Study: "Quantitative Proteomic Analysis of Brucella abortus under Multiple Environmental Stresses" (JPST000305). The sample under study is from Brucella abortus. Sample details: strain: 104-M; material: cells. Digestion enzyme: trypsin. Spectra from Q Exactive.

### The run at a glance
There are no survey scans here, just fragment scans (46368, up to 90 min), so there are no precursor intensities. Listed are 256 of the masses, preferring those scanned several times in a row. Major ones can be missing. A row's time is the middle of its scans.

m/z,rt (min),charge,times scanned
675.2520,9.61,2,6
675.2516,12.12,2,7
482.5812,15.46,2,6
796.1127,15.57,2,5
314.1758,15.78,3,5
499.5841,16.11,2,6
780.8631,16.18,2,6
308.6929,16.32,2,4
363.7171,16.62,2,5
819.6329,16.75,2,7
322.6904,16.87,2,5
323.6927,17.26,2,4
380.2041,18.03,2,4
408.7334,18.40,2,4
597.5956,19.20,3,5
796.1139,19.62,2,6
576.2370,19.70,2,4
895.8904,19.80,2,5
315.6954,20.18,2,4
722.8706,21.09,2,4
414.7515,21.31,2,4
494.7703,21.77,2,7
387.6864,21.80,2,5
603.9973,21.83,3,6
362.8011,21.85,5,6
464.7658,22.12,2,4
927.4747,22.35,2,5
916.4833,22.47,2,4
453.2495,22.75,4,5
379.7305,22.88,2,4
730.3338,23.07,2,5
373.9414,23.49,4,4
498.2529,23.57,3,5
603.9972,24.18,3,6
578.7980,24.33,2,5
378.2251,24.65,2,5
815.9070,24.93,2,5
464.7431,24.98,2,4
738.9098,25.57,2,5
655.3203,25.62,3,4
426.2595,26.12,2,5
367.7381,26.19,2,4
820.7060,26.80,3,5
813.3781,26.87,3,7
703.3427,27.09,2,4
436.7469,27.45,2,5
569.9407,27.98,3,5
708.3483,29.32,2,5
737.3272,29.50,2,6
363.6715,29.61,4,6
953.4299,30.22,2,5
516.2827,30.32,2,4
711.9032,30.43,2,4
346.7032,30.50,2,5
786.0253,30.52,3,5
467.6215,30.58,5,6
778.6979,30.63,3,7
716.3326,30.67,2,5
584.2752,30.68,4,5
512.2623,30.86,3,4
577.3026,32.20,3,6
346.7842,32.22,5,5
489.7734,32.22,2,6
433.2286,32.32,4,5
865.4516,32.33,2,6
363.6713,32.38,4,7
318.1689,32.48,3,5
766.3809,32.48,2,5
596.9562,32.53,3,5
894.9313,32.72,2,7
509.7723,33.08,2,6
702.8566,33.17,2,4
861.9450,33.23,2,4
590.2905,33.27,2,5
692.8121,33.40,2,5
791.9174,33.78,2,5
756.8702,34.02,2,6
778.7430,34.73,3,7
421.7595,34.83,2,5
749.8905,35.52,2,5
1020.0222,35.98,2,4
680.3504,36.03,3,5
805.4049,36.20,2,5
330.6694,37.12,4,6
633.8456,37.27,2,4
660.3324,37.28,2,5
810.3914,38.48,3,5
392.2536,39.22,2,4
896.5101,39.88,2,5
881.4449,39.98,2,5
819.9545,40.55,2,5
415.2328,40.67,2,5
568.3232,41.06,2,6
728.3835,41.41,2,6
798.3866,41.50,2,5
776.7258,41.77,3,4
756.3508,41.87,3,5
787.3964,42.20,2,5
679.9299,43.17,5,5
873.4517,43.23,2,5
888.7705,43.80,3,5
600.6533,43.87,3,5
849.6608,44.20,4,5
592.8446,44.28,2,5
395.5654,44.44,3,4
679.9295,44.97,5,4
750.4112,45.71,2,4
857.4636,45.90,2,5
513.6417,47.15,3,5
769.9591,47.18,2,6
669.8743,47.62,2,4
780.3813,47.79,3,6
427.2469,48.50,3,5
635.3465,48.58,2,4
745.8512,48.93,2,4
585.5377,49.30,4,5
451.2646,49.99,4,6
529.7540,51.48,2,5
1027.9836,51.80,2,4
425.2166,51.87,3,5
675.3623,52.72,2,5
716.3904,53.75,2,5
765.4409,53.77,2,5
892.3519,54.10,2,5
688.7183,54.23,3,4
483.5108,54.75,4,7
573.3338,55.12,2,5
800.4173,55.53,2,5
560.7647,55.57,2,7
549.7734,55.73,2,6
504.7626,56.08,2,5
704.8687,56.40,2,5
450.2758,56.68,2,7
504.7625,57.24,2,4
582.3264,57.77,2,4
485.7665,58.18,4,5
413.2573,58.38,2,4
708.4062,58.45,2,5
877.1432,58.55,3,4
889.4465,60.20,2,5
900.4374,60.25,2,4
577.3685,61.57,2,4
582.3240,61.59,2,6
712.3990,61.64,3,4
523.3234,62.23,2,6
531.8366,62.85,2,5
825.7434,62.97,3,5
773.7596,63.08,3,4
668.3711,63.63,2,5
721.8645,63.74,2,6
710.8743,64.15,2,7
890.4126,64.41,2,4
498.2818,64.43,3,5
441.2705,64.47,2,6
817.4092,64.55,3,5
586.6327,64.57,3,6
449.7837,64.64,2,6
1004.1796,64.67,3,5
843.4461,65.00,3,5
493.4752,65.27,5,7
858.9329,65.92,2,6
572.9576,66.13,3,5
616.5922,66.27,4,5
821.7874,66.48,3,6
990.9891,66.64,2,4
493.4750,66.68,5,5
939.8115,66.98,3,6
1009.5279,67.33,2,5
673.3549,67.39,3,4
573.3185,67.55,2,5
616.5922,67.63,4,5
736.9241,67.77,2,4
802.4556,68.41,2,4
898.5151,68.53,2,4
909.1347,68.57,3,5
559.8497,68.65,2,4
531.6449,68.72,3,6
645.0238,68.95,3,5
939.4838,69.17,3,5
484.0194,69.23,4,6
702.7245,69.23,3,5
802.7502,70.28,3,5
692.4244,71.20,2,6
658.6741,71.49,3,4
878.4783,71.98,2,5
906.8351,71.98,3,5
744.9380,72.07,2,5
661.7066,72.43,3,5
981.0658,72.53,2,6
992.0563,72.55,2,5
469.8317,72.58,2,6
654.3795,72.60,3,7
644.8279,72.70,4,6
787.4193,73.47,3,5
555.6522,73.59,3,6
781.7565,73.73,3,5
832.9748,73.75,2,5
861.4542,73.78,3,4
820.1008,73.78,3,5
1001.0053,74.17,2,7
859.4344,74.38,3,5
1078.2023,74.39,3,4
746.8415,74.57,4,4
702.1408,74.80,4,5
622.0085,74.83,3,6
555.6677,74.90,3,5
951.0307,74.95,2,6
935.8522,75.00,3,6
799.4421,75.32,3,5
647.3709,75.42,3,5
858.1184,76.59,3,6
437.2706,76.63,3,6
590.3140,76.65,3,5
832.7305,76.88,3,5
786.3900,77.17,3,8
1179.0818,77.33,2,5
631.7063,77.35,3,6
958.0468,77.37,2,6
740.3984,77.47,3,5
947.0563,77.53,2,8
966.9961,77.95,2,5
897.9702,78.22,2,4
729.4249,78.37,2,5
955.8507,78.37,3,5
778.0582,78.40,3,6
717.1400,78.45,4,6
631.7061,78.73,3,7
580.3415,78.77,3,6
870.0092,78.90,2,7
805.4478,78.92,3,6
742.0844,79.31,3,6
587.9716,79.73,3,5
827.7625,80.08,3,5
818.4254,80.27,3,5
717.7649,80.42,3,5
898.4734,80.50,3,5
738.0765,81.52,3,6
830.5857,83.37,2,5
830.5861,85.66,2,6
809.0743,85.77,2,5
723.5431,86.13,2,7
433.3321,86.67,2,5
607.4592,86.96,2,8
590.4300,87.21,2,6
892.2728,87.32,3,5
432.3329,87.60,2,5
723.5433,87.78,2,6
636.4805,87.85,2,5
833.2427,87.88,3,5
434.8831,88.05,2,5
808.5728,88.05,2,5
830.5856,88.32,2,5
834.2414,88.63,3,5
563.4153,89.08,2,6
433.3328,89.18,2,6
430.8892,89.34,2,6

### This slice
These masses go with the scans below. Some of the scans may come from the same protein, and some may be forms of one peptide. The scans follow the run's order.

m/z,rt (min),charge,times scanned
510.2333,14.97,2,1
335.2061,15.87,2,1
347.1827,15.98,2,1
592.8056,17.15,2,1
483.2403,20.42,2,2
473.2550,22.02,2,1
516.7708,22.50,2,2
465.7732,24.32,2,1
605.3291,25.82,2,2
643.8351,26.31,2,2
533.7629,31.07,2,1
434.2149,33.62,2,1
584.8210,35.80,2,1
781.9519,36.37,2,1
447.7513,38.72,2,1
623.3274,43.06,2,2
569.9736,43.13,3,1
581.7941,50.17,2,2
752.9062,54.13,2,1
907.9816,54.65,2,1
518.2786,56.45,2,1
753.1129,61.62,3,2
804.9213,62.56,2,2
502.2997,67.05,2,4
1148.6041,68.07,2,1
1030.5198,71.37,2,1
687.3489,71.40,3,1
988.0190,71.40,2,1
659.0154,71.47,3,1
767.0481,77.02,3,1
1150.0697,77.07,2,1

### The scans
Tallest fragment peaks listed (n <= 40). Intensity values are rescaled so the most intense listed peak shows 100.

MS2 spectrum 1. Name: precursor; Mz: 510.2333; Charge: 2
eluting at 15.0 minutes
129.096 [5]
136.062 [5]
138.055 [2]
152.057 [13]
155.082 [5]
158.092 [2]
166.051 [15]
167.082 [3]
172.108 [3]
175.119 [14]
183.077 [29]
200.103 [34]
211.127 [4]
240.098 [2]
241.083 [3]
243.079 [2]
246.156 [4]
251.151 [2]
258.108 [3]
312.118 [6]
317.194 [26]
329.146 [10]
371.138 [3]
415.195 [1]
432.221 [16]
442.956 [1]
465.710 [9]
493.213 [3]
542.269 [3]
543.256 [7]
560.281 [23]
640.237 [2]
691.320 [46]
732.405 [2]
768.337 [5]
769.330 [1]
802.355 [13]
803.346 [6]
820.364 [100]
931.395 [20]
Fragment matches:
  820.364 y7
  691.320 y6
  200.103 b2
  183.077 b2-17
  317.194 y3
  560.281 y5
  931.395 y8-17
  432.221 y4
  175.119 y1
  802.355 y7-18
  329.146 b3
  465.710 y8-18^2
  543.256 y5-17
  312.118 b3-17
  246.156 y2
  172.108 a2
  258.108 internal-QE
  542.269 y5-18
  240.098 internal-QE-18
  158.092 y1-17
  415.195 y4-17
First choice: AQEMQDAAR - very high, 99%

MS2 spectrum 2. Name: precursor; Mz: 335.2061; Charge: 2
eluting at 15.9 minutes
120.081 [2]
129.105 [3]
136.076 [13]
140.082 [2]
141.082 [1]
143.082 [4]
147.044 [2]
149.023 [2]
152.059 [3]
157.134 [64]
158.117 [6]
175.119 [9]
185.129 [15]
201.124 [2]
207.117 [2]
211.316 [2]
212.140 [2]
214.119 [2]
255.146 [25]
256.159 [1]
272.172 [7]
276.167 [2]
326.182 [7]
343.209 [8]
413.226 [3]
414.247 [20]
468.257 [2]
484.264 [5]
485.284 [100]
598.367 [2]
Fragment matches:
  485.284 y5
  157.134 a2
  255.146 y2-17
  414.247 y4
  185.129 b2
  175.119 y1
  343.209 y3
  272.172 y2
  326.182 y3-17
  143.082 internal-AA
  214.119 internal-AAA
  598.367 y6
  468.257 y5-17
First choice: AIAAAPR - very high, 99%

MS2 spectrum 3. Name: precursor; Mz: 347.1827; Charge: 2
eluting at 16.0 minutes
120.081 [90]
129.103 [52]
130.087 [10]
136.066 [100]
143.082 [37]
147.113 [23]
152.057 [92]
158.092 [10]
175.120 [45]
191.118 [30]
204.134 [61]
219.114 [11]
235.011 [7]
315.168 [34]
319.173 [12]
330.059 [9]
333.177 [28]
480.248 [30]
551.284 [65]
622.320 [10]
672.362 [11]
Fragment matches:
  120.081 imm. F
  551.284 y5
  204.134 y2
  129.103 y1-18
  143.082 b2
  315.168 y3-18
  480.248 y4
  191.118 internal-AF-28
  333.177 y3
  147.113 y1
  219.114 internal-AF
  622.320 y6
  130.087 y1-17
First choice: AAAFEGK - very high, 99%

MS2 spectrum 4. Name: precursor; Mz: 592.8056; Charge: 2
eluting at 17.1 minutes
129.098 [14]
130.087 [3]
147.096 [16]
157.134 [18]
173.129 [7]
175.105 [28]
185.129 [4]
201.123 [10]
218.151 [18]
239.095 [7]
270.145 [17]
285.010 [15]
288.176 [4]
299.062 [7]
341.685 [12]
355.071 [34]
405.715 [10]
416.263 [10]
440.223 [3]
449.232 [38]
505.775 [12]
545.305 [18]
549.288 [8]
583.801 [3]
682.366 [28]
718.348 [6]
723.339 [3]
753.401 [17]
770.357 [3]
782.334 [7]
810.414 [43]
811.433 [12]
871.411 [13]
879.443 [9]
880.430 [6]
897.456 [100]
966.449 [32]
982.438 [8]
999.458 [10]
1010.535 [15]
Fragment matches:
  897.456 y8
  810.414 y7
  449.232 y8^2
  682.366 y5
  545.305 y4
  753.401 y6
  270.145 b3-18
  1010.535 y9
  341.685 y5^2
  505.775 y9^2
  201.123 internal-SI
  416.263 y3
  405.715 y7^2
  879.443 y8-18
  549.288 y10^2
  173.129 internal-SI-28
  880.430 y8-17
  583.801 parent-18^2
  440.223 y8-18^2
First choice: SSISGAHEQLR - very high, 99%

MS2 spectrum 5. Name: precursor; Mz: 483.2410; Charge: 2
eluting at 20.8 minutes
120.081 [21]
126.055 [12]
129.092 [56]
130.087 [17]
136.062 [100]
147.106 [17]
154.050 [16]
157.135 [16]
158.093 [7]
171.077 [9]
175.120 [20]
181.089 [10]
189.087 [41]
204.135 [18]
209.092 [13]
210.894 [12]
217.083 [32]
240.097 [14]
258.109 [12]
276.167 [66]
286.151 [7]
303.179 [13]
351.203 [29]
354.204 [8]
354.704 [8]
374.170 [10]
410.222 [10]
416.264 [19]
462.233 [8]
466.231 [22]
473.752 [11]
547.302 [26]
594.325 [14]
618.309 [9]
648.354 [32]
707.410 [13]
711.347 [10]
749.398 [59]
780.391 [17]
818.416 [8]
Fragment matches:
  749.398 y6
  189.087 a2
  648.354 y5
  217.083 b2
  547.302 y4
  175.120 y1
  416.264 y3
  303.179 y2
  286.151 y2-17
  158.093 y1-17
First choice: SETTMIQR - very high, 99%

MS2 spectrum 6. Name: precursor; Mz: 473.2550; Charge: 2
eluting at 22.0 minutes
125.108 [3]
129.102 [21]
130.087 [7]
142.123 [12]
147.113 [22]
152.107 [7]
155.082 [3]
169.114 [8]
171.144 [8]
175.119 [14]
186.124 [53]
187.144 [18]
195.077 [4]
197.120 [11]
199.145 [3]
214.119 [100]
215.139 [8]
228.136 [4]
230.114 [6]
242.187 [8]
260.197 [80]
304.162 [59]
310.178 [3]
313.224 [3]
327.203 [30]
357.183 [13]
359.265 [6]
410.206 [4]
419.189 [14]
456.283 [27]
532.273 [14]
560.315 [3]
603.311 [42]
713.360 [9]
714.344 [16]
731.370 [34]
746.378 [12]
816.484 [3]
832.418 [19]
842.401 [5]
Fragment matches:
  304.162 y2
  603.311 y5
  731.370 y6
  832.418 y7
  187.144 a2
  714.344 y6-17
  175.119 y1
  532.273 y4
  419.189 y3
  357.183 y6-18^2
  713.360 y6-18
  215.139 b2
First choice: LTQALDER - very high, 99%

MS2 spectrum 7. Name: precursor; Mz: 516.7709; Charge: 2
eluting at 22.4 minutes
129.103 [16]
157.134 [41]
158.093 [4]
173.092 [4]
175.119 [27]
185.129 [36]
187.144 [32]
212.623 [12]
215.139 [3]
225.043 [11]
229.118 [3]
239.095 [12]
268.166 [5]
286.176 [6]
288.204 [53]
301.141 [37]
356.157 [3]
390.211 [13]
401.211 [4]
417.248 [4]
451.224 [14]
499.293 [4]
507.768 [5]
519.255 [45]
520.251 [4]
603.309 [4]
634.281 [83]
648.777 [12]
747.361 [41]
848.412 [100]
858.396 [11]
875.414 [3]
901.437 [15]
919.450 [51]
Fragment matches:
  848.412 y7
  634.281 y5
  919.450 y8
  519.255 y4
  157.134 a2
  747.361 y6
  185.129 b2
  187.144 internal-TL-28
  175.119 y1
  901.437 y8-18
  451.224 y8-18^2
  390.211 y3
  286.176 b3
  268.166 b3-18
  507.768 parent-18^2
  158.093 y1-17
  173.092 internal-AT
  229.118 internal-LD
  215.139 internal-TL
First choice: IATLDEQSR - very high, 99%

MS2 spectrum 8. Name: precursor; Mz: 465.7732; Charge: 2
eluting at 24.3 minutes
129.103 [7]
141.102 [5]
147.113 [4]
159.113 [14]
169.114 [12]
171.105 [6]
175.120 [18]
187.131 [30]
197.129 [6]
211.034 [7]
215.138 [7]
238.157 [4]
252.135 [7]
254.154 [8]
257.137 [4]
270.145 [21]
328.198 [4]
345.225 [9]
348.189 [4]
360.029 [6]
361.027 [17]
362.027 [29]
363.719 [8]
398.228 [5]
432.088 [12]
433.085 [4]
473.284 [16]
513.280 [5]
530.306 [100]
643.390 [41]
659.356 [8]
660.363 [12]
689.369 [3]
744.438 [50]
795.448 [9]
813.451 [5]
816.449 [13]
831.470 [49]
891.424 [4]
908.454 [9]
Fragment matches:
  530.306 y5
  744.438 y7
  831.470 y8
  643.390 y6
  270.145 b3-18
  175.120 y1
  473.284 y4
  159.113 a2
  345.225 y3
  363.719 y7-18^2
  215.138 internal-TL
  197.129 internal-TL-18
  513.280 y5-17
  328.198 y3-17
First choice: VSTLGQAVR - very high, 99%

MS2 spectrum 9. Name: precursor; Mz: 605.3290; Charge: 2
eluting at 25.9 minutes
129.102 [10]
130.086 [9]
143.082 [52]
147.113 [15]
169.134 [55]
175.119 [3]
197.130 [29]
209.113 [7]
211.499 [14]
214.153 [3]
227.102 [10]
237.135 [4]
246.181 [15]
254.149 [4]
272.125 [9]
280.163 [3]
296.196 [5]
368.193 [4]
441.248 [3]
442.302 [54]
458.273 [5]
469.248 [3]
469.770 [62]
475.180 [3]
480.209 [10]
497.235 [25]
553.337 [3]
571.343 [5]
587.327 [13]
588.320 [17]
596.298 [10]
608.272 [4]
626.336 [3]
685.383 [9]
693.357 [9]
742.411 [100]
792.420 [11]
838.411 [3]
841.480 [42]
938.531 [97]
Fragment matches:
  742.411 y7
  938.531 y9
  469.770 y9^2
  169.134 internal-PV-28
  442.302 y4
  143.082 b2
  841.480 y8
  197.130 internal-PV
  497.235 internal-PVGNE
  147.113 y1
  246.181 y2
  129.102 y1-18
  227.102 internal-EP
  272.125 b3
  685.383 y6
  130.086 y1-17
  571.343 y5
  296.196 internal-PVV
  368.193 internal-PVGN
  254.149 internal-PVG
  553.337 y5-18
First choice: AAEPVGNEPVVK - very high, 99%

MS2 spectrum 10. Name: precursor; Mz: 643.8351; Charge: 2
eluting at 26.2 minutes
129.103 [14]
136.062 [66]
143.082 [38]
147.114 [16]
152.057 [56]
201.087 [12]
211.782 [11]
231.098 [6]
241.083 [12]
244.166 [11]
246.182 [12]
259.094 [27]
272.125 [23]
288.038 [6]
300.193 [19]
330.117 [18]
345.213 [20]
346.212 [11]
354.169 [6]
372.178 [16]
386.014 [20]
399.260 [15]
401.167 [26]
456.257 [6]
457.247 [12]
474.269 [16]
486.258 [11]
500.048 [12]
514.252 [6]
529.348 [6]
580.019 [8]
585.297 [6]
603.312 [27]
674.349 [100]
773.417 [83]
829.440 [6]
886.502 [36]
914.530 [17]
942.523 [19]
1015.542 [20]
Fragment matches:
  674.349 y6
  773.417 y7
  143.082 b2
  886.502 y8
  259.094 internal-EE
  603.312 y5
  401.167 b4
  272.125 b3
  1015.542 y9
  372.178 internal-EEL
  474.269 y4
  147.114 y1
  129.103 y1-18
  241.083 internal-EE-18
  201.087 internal-AE
  457.247 y4-17
  486.258 a5
  346.212 y3
  354.169 internal-EEL-18
  456.257 y4-18
  514.252 b5
  585.297 y5-18
  231.098 internal-EE-28
First choice: AAEELVAEQQAK - very high, 99%

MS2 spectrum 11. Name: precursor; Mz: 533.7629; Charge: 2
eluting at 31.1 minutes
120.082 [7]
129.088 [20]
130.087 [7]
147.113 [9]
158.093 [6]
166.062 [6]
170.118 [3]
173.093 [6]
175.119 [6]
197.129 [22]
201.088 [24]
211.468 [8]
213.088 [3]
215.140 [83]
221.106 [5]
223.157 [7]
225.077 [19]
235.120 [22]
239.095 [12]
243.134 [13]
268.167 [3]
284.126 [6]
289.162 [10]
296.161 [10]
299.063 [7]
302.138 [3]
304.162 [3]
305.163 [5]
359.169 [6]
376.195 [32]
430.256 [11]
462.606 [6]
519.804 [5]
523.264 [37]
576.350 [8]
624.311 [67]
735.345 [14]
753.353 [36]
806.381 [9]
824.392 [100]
Fragment matches:
  824.392 y8
  215.140 a2
  624.311 y6
  523.264 y5
  753.353 y7
  376.195 y4
  201.088 internal-AE
  735.345 y7-18
  243.134 b2
  289.162 y3
  296.161 b3-18
  806.381 y8-18
  120.082 imm. F
  175.119 y1
  284.126 internal-AET-18
  173.093 internal-AE-28
  359.169 y4-17
  158.093 y1-17
  302.138 internal-AET
First choice: EIAETFSGGR - very high, 99%

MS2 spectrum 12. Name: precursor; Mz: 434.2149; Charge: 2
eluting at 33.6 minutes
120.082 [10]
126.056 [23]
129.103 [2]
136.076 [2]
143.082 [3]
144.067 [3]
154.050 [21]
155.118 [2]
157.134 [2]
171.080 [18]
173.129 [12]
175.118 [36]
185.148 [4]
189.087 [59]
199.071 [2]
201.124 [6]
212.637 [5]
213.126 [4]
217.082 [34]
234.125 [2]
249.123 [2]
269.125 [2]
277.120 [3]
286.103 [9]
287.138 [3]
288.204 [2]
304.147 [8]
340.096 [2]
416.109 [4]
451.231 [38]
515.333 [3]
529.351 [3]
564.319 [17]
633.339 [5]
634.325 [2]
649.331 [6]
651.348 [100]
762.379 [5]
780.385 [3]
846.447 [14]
Fragment matches:
  651.348 y5
  189.087 a2
  451.231 y3
  175.118 y1
  217.082 b2
  564.319 y4
  173.129 internal-SI-28
  120.082 imm. F
  286.103 b3-18
  201.124 internal-SI
  762.379 y6-18
  633.339 y5-18
  277.120 internal-FE
  780.385 y6
  287.138 y2-17
  634.325 y5-17
  249.123 internal-FE-28
  199.071 b2-18
First choice: SESIFER - very high, 99%

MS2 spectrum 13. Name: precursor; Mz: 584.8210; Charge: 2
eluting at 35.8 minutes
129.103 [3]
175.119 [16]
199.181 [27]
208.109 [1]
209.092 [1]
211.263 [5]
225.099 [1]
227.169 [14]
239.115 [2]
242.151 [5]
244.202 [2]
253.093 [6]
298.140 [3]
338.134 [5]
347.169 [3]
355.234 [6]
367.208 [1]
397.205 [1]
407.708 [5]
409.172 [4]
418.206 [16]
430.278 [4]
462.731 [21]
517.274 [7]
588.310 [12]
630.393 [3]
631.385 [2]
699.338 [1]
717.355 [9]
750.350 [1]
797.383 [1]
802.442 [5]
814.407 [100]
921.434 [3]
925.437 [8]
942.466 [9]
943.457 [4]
Fragment matches:
  814.407 y8
  199.181 a2
  462.731 y9-18^2
  175.119 y1
  418.206 y4
  588.310 y6
  942.466 y9
  717.355 y7
  925.437 y9-17
  517.274 y5
  355.234 b3
  407.708 y8^2
  242.151 internal-LQ
  347.169 y3
  298.140 internal-PEA
  699.338 y7-18
  797.383 y8-17
First choice: LLQPEAVAGDR - very high, 99%

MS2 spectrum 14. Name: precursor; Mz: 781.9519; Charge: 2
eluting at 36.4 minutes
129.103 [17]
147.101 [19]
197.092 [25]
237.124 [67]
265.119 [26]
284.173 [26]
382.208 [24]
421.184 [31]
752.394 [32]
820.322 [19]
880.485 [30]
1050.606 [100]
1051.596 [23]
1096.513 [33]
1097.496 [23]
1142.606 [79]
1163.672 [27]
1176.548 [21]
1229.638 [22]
Fragment matches:
  1050.606 y9
  752.394 y6
  880.485 y7
  1163.672 y10
  284.173 y2
  382.208 b4-18
  129.103 y1-18
First choice: IANTLGIKPEELHK - high, 90%

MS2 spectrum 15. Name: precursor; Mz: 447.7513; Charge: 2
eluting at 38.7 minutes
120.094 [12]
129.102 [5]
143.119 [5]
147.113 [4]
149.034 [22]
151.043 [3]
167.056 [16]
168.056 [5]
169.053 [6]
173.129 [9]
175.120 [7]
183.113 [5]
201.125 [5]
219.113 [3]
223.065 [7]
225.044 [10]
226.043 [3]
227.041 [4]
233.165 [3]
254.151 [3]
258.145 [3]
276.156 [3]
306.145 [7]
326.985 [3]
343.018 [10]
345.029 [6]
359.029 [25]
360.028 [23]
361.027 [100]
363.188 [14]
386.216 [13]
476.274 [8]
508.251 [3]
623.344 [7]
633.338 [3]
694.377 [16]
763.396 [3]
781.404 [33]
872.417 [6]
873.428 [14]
Fragment matches:
  781.404 y7
  694.377 y6
  363.188 y3
  173.129 a2
  476.274 y4
  623.344 y5
  306.145 internal-SAF
  183.113 b2-18
  201.125 b2
  129.102 y1-18
  147.113 y1
  276.156 y2
  258.145 y2-18
  254.151 b3-18
  763.396 y7-18
First choice: ISAFLSEK - very high, 99%

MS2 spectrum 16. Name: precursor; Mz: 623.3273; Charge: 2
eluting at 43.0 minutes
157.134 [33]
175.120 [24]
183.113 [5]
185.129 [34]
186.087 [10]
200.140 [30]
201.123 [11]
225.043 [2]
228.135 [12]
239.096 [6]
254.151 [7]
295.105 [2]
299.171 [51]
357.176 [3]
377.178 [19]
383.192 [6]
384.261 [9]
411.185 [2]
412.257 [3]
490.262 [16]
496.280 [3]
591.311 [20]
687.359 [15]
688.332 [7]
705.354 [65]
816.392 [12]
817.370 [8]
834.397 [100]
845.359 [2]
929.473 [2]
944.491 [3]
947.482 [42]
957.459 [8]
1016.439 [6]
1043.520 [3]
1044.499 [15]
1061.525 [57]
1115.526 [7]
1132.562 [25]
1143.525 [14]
Fragment matches:
  834.397 y7
  705.354 y6
  1061.525 y9
  299.171 b3
  947.482 y8
  185.129 b2
  157.134 a2
  200.140 internal-NL-28
  1132.562 y10
  175.120 y1
  591.311 y5
  377.178 y3
  490.262 y4
  1044.499 y9-17
  816.392 y7-18
  228.135 internal-NL
  201.123 internal-LS
  186.087 internal-AN
  384.261 a4
  817.370 y7-17
  688.332 y6-17
  1115.526 y10-17
  183.113 internal-LS-18
  412.257 b4
  357.176 internal-NLE
  1043.520 y9-18
  929.473 y8-18
First choice: LANLENTLSDR - very high, 99%

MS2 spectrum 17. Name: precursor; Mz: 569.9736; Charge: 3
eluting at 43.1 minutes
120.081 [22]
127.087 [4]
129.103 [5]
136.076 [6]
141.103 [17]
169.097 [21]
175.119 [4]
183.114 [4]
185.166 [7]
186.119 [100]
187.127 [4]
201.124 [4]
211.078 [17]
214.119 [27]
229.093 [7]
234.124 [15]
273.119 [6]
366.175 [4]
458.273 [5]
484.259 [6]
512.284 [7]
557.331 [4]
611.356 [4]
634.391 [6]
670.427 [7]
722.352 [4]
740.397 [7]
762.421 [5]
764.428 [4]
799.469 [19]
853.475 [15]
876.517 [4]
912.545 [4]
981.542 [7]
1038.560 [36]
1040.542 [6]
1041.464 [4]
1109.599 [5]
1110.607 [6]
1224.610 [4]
Fragment matches:
  1038.560 y10
  214.119 b2
  853.475 y7
  981.542 y9
  740.397 y6
  512.284 y4
  273.119 internal-SAN
  1110.607 y11 M+1
  129.103 y1-18
  1109.599 y11
  611.356 y5
  366.175 internal-EVH
First choice: NVISANAGGAIEVHDLK - very high, 99%

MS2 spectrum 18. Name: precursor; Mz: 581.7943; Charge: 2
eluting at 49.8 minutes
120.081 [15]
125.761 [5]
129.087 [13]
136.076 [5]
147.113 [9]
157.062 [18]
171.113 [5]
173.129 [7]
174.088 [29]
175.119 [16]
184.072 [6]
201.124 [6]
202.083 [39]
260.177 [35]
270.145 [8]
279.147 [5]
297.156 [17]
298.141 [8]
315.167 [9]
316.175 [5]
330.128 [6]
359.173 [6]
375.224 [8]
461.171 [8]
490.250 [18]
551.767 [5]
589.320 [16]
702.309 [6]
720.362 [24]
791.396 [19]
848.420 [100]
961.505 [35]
Fragment matches:
  848.420 y8
  202.083 b2
  961.505 y9
  174.088 a2
  720.362 y6
  791.396 y7
  490.250 y4
  297.156 b3-18
  589.320 y5
  315.167 b3
  147.113 y1
  375.224 y3
  461.171 internal-MVDD
  298.141 b3-17
  173.129 internal-SL-28
  359.173 internal-GAMV
  201.124 internal-SL
  330.128 internal-VDD
  184.072 b2-18
  171.113 internal-LG
First choice: NSLGAMVDDIK - very high, 99%

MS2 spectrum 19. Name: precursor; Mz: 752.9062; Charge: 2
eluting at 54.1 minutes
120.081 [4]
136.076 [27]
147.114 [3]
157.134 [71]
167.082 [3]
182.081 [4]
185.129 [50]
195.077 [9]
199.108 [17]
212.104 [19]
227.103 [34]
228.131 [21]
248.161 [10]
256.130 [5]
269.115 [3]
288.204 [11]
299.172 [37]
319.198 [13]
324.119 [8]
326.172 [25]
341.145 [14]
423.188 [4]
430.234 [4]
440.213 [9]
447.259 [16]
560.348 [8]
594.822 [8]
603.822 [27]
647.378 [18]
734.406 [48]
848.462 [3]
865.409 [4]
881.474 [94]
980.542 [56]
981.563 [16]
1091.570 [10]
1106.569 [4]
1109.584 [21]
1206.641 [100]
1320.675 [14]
Fragment matches:
  1206.641 y11
  881.474 y8
  157.134 a2
  980.542 y9
  185.129 b2
  734.406 y7
  299.172 b3
  227.103 internal-PE
  603.822 y11^2
  326.172 internal-PEV
  1109.584 y10
  212.104 internal-NP
  647.378 y6
  199.108 internal-PE-28
  447.259 y4
  1320.675 y12
  341.145 internal-NPE
  319.198 y3
  1091.570 y10-18
  248.161 y2
  440.213 internal-NPEV
  594.822 y11-18^2
  560.348 y5
  430.234 y4-17
  120.081 imm. F
  147.114 y1
First choice: AINPEVFSSLQATK - very high, 99%

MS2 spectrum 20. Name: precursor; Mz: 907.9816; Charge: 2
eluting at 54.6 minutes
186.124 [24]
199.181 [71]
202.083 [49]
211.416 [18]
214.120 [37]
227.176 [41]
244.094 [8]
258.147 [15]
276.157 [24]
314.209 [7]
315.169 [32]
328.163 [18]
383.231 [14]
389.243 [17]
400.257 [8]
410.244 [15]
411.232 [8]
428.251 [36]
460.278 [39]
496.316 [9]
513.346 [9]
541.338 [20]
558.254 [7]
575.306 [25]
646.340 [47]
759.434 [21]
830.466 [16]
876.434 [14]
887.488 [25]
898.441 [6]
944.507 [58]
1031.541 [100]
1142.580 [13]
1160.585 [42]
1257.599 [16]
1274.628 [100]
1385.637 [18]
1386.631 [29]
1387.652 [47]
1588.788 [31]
Fragment matches:
  1031.541 y11
  1274.628 y13
  199.181 a2
  944.507 y10
  202.083 internal-SN
  646.340 y6
  1160.585 y12
  227.176 b2
  460.278 y4
  428.251 b4
  315.169 internal-ISN
  1588.788 y16
  887.488 y9
  575.306 y5
  276.157 y2
  759.434 y7
  541.338 b5
  389.243 y3
  830.466 y8
  1257.599 y13-17
  258.147 y2-18
  410.244 b4-18
  1142.580 y12-18
  400.257 a4
  244.094 internal-NE
  314.209 b3
First choice: LISNINESGGAIADAIEK - very high, 99%

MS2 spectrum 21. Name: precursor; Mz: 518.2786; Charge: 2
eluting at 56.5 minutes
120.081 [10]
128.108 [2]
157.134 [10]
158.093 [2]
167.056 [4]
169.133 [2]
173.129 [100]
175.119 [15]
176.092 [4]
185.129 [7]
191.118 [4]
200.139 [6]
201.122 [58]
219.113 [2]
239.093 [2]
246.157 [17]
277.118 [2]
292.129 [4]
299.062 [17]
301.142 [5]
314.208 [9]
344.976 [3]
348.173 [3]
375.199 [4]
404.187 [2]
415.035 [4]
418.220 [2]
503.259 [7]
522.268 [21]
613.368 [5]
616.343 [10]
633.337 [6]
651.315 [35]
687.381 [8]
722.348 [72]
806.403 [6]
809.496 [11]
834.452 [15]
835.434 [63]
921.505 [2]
Fragment matches:
  173.129 a2
  722.348 y6
  835.434 y7
  201.122 b2
  651.315 y5
  522.268 y4
  246.157 y2
  175.119 y1
  120.081 imm. F
  157.134 internal-LA-28
  314.208 b3
  185.129 internal-LA
  375.199 y3
  158.093 y1-17
  277.118 internal-EF
  418.220 y7^2
First choice: SLLAEFEAR - very high, 99%

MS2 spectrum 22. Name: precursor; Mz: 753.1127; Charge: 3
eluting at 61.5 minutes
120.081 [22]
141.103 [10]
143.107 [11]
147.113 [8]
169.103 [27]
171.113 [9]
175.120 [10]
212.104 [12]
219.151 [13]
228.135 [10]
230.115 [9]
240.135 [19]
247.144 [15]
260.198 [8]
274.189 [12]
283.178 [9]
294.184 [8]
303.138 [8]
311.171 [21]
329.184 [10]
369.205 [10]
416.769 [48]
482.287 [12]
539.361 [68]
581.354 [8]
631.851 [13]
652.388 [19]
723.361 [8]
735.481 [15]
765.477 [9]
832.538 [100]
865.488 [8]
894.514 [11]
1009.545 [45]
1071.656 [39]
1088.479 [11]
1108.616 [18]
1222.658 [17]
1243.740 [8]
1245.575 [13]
Fragment matches:
  832.538 y8
  539.361 y5
  416.769 y8^2
  1071.656 y11
  311.171 b4-18
  240.135 internal-PAA
  735.481 y7
  212.104 b3-18
  329.184 b4
  230.115 b3
  147.113 y1
  1243.740 y13
  294.184 internal-PPV
First choice: AASVITTASVIATPAAPPVPPVVK - high, 90%

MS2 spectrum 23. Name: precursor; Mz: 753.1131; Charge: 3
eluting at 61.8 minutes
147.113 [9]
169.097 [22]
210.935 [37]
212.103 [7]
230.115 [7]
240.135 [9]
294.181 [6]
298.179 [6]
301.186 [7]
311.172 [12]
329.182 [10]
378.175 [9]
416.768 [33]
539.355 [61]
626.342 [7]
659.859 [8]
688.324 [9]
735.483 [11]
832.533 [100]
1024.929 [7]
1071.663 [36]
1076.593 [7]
Same precursor as scan 22 and at about the same time. Shared peaks include that scan's b3, b4, y1, y5, y7, y8, y8^2 and y11.
Fragment matches:
  832.533 y8
  539.355 y5
  1071.663 y11
  416.768 y8^2
  169.097 internal-PA
  311.172 b4-18
  735.483 y7
  329.182 b4
  240.135 internal-PAA
  147.113 y1
  212.103 b3-18
  230.115 b3
  301.186 a4
  294.181 internal-PPV
First choice: AASVITTASVIATPAAPPVPPVVK - high, 90%

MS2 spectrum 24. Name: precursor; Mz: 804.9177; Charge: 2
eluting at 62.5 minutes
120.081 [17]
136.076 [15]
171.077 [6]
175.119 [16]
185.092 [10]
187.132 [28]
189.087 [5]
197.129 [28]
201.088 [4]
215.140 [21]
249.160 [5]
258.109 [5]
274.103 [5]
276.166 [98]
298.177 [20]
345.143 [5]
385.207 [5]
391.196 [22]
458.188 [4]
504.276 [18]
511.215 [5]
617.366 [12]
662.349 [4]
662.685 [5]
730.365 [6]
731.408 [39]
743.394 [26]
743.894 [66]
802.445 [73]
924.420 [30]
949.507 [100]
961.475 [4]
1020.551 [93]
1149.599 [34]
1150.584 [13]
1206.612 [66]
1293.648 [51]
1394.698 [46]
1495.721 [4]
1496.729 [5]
Fragment matches:
  949.507 y8
  276.166 y2
  1020.551 y9
  802.445 y7
  1206.612 y11
  1293.648 y12
  1394.698 y13
  731.408 y6
  1149.599 y10
  197.129 b2-18
  391.196 y3
  215.140 b2
  298.177 b3-18
  504.276 y4
  120.081 imm. F
  175.119 y1
  617.366 y5
  171.077 internal-TS-18
  189.087 internal-TS
  345.143 internal-SGEA
  258.109 internal-GEA
  274.103 internal-SGE
  385.207 b4-18
  201.088 internal-EA
First choice: ITTSGEAFANLLDTR - very high, 99%

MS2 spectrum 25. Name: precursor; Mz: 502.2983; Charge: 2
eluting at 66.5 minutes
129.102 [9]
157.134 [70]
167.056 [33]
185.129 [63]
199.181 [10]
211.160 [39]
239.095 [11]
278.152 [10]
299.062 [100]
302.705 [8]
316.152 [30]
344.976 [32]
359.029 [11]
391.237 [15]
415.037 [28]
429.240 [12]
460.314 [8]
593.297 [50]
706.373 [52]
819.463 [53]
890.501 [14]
Fragment matches:
  157.134 a2
  185.129 b2
  819.463 y7
  706.373 y6
  593.297 y5
  316.152 internal-LSD
  391.237 y3
  890.501 y8
  278.152 y2
  129.102 y1-18
First choice: LALLSDLMK - very high, 99%

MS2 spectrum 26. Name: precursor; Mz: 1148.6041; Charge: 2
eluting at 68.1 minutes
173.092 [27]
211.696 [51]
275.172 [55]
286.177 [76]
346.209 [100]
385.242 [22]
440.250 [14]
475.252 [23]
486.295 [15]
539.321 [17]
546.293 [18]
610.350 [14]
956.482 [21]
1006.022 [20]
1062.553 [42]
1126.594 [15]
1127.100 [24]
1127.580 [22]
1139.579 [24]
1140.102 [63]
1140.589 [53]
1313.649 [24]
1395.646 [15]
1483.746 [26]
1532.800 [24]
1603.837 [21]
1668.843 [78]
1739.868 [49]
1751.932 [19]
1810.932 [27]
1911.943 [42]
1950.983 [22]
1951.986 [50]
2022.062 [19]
Fragment matches: -
First choice: unassigned

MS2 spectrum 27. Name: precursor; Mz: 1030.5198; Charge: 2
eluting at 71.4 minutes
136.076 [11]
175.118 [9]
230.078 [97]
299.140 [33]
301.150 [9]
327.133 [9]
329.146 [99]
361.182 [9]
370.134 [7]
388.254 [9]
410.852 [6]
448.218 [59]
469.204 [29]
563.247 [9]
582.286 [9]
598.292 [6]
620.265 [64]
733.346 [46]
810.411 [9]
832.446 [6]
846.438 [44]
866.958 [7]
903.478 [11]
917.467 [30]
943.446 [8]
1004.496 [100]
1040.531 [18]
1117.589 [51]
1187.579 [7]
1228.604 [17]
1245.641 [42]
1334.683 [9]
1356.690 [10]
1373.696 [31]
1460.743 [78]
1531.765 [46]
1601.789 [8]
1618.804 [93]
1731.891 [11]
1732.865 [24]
Fragment matches:
  1004.496 y10
  329.146 b3
  230.078 b2
  1618.804 y16
  1460.743 y14
  620.265 y6
  448.218 y4
  1117.589 y11
  1531.765 y15
  733.346 y7
  846.438 y8
  1245.641 y12
  1373.696 y13
  917.467 y9
  1228.604 y12-17
  1731.891 y17
  1356.690 y13-17
  175.118 y1
  361.182 y3
  563.247 y5
  582.286 b6-18
  301.150 a3
  1601.789 y16-17
  943.446 b9
First choice: DNVLSASQQLSALLGDSGER - very high, 99%
Another precursor seems to contribute: YYLNGIFFHAIESDGALK [z=2] - b2 327.133, y4 388.254, y8 832.446, y9 903.478, y10 1040.531, y12 1334.683

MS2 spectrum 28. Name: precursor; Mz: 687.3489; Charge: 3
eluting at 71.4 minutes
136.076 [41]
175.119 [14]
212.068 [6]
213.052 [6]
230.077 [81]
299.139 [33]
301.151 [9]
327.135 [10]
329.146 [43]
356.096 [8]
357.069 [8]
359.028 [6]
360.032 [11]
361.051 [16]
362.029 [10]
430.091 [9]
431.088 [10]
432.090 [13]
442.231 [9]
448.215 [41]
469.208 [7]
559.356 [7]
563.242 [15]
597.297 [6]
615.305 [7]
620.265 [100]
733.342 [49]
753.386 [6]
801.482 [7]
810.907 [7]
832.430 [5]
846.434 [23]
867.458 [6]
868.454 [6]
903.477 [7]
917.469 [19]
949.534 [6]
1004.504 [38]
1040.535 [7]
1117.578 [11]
Same neutral mass as scan 27, in a different charge state and at about the same time. The peaks in common include scan 27's y4, y5, y6, y7, y8, y9, y10 and y11.
Fragment matches:
  620.265 y6
  230.077 b2
  733.342 y7
  329.146 b3
  448.215 y4
  1004.504 y10
  846.434 y8
  917.469 y9
  563.242 y5
  175.119 y1
  1117.578 y11
  301.151 a3
  442.231 b4
  212.068 b2-18
  213.052 b2-17
First choice: DNVLSASQQLSALLGDSGER - very high, 99%

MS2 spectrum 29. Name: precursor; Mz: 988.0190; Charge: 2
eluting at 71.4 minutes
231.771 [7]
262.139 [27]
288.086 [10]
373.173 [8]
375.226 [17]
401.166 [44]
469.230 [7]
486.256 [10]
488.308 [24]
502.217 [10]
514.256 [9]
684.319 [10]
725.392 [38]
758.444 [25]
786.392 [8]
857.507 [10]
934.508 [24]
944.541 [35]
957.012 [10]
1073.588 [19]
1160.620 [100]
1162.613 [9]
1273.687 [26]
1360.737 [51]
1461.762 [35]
Fragment matches:
  1160.620 y11
  1360.737 y13
  401.166 b4
  944.541 y9
  1461.762 y14
  262.139 y2
  1273.687 y12
  758.444 y7
  488.308 y4
  1073.588 y10
  375.226 y3
  857.507 y8
  684.319 b7-18
  486.256 a5
  514.256 b5
  373.173 a4
First choice: IGDDLTSISESVGNVLIDK - very high, 99%

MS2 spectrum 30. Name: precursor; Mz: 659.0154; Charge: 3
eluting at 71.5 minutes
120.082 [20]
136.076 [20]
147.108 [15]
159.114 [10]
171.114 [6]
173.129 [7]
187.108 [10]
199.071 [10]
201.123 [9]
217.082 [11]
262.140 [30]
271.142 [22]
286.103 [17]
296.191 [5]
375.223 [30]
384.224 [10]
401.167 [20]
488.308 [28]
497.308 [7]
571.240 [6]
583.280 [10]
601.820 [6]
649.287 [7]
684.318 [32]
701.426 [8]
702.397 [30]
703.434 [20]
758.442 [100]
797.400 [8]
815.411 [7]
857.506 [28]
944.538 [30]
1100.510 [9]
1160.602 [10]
Same neutral mass as scan 29, at another charge and at about the same time. Recurring here: scan 29's b4, y2, y3, y4, y7, y8, y9 and y11.
Fragment matches:
  758.442 y7
  684.318 b7-18
  375.223 y3
  262.140 y2
  944.538 y9
  488.308 y4
  857.506 y8
  271.142 internal-VGN
  401.167 b4
  217.082 internal-SE
  1160.602 y11
  159.114 internal-SV-28
  187.108 internal-SV
  384.224 internal-GNVL
  199.071 internal-SE-18
  201.123 internal-SI
  1100.510 b11-18
  797.400 b8-18
  701.426 y6
  173.129 internal-SI-28
  815.411 b8
  171.114 b2
First choice: IGDDLTSISESVGNVLIDK - very high, 99%

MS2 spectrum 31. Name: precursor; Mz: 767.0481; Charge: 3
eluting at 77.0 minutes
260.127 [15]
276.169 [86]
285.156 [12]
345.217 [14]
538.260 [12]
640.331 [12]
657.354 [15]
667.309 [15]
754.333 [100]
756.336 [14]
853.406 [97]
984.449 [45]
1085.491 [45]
Fragment matches:
  754.333 y6
  853.406 y7
  276.169 y2
  1085.491 y9
  984.449 y8
  260.127 b3
  667.309 y5
  657.354 b7
  756.336 y14-18^2
  538.260 y4
  285.156 internal-ANV
  640.331 b7-17
First choice: TTGIANVLGSATQTMVSEFDTR - high, 90%

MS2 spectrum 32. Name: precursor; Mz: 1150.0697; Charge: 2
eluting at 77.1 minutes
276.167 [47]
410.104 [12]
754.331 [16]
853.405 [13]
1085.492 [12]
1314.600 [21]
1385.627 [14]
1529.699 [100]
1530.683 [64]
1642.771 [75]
The same neutral mass as scan 31, at another charge and at about the same time. Recurring here: that scan's y2, y6, y7 and y9.
Fragment matches:
  1529.699 y14
  1642.771 y15
  276.167 y2
  1314.600 y11
  754.331 y6
  1385.627 y12
  853.405 y7
  1085.492 y9
First choice: TTGIANVLGSATQTMVSEFDTR - high, 90%

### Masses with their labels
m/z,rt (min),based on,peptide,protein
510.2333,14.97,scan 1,AQEMQDAAR,Kinesin (Q57DA5)
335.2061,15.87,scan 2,AIAAAPR,Kinesin (Q57DA5)
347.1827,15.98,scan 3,AAAFEGK,Kinesin (Q57DA5)
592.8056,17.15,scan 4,SSISGAHEQLR,Kinesin (Q57DA5)
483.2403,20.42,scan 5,SETTMIQR,Co-chaperone DjlA N-terminal domain-containing protein (Q57CJ6)
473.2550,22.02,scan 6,LTQALDER,Kinesin (Q57DA5)
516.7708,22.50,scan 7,IATLDEQSR,Kinesin (Q57DA5)
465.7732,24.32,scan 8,VSTLGQAVR,Kinesin (Q57DA5)
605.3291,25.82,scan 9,AAEPVGNEPVVK,Kinesin (Q57DA5)
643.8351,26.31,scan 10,AAEELVAEQQAK,Kinesin (Q57DA5)
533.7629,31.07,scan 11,EIAETFSGGR,Kinesin (Q57DA5)
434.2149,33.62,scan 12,SESIFER,Co-chaperone DjlA N-terminal domain-containing protein (Q57CJ6)
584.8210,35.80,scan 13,LLQPEAVAGDR,Kinesin (Q57DA5)
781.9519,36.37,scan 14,IANTLGIKPEELHK,Co-chaperone DjlA N-terminal domain-containing protein (Q57CJ6)
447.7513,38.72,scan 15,ISAFLSEK,Co-chaperone DjlA N-terminal domain-containing protein (Q57CJ6)
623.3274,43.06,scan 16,LANLENTLSDR,Kinesin (Q57DA5)
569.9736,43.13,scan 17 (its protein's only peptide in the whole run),NVISANAGGAIEVHDLK,Protein p34 (Q57BV0) (rests on one peptide)
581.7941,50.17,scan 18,NSLGAMVDDIK,Kinesin (Q57DA5)
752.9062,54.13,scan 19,AINPEVFSSLQATK,Kinesin (Q57DA5)
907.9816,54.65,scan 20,LISNINESGGAIADAIEK,Kinesin (Q57DA5)
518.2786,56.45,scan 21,SLLAEFEAR,Kinesin (Q57DA5)
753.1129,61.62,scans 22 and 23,AASVITTASVIATPAAPPVPPVVK,Kinesin (Q57DA5)
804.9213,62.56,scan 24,ITTSGEAFANLLDTR,Kinesin (Q57DA5)
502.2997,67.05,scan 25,LALLSDLMK,Co-chaperone DjlA N-terminal domain-containing protein (Q57CJ6)
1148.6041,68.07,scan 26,not assigned,-
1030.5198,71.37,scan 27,DNVLSASQQLSALLGDSGER,Kinesin (Q57DA5)
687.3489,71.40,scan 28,DNVLSASQQLSALLGDSGER,Kinesin (Q57DA5)
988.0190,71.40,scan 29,IGDDLTSISESVGNVLIDK,Kinesin (Q57DA5)
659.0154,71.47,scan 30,IGDDLTSISESVGNVLIDK,Kinesin (Q57DA5)
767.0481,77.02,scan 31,TTGIANVLGSATQTMVSEFDTR,Kinesin (Q57DA5)
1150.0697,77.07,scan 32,TTGIANVLGSATQTMVSEFDTR,Kinesin (Q57DA5)

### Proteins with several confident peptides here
- Scans 1, 2, 3, 4, 6, 7, 8, 9, 10, 11, 13, 16, 18, 19, 20, 21, 22, 23, 24, 27, 28, 29, 30, 31 and 32: 21 peptides of Kinesin (BruAb1_1029, Q57DA5). These scans cover residues 55-102, 162-168, 198-211, 243-251, 260-279, 344-354, 366-403, 412-435, 441-481, 484-492, 524-544 and 547-572 of its 1553 residues.
- Scans 5, 12, 14, 15 and 25: 5 peptides of Co-chaperone DjlA N-terminal domain-containing protein (BruAb1_1303, Q57CJ6). These scans cover residues 2-16, 100-108 and 119-140 of its 148 residues.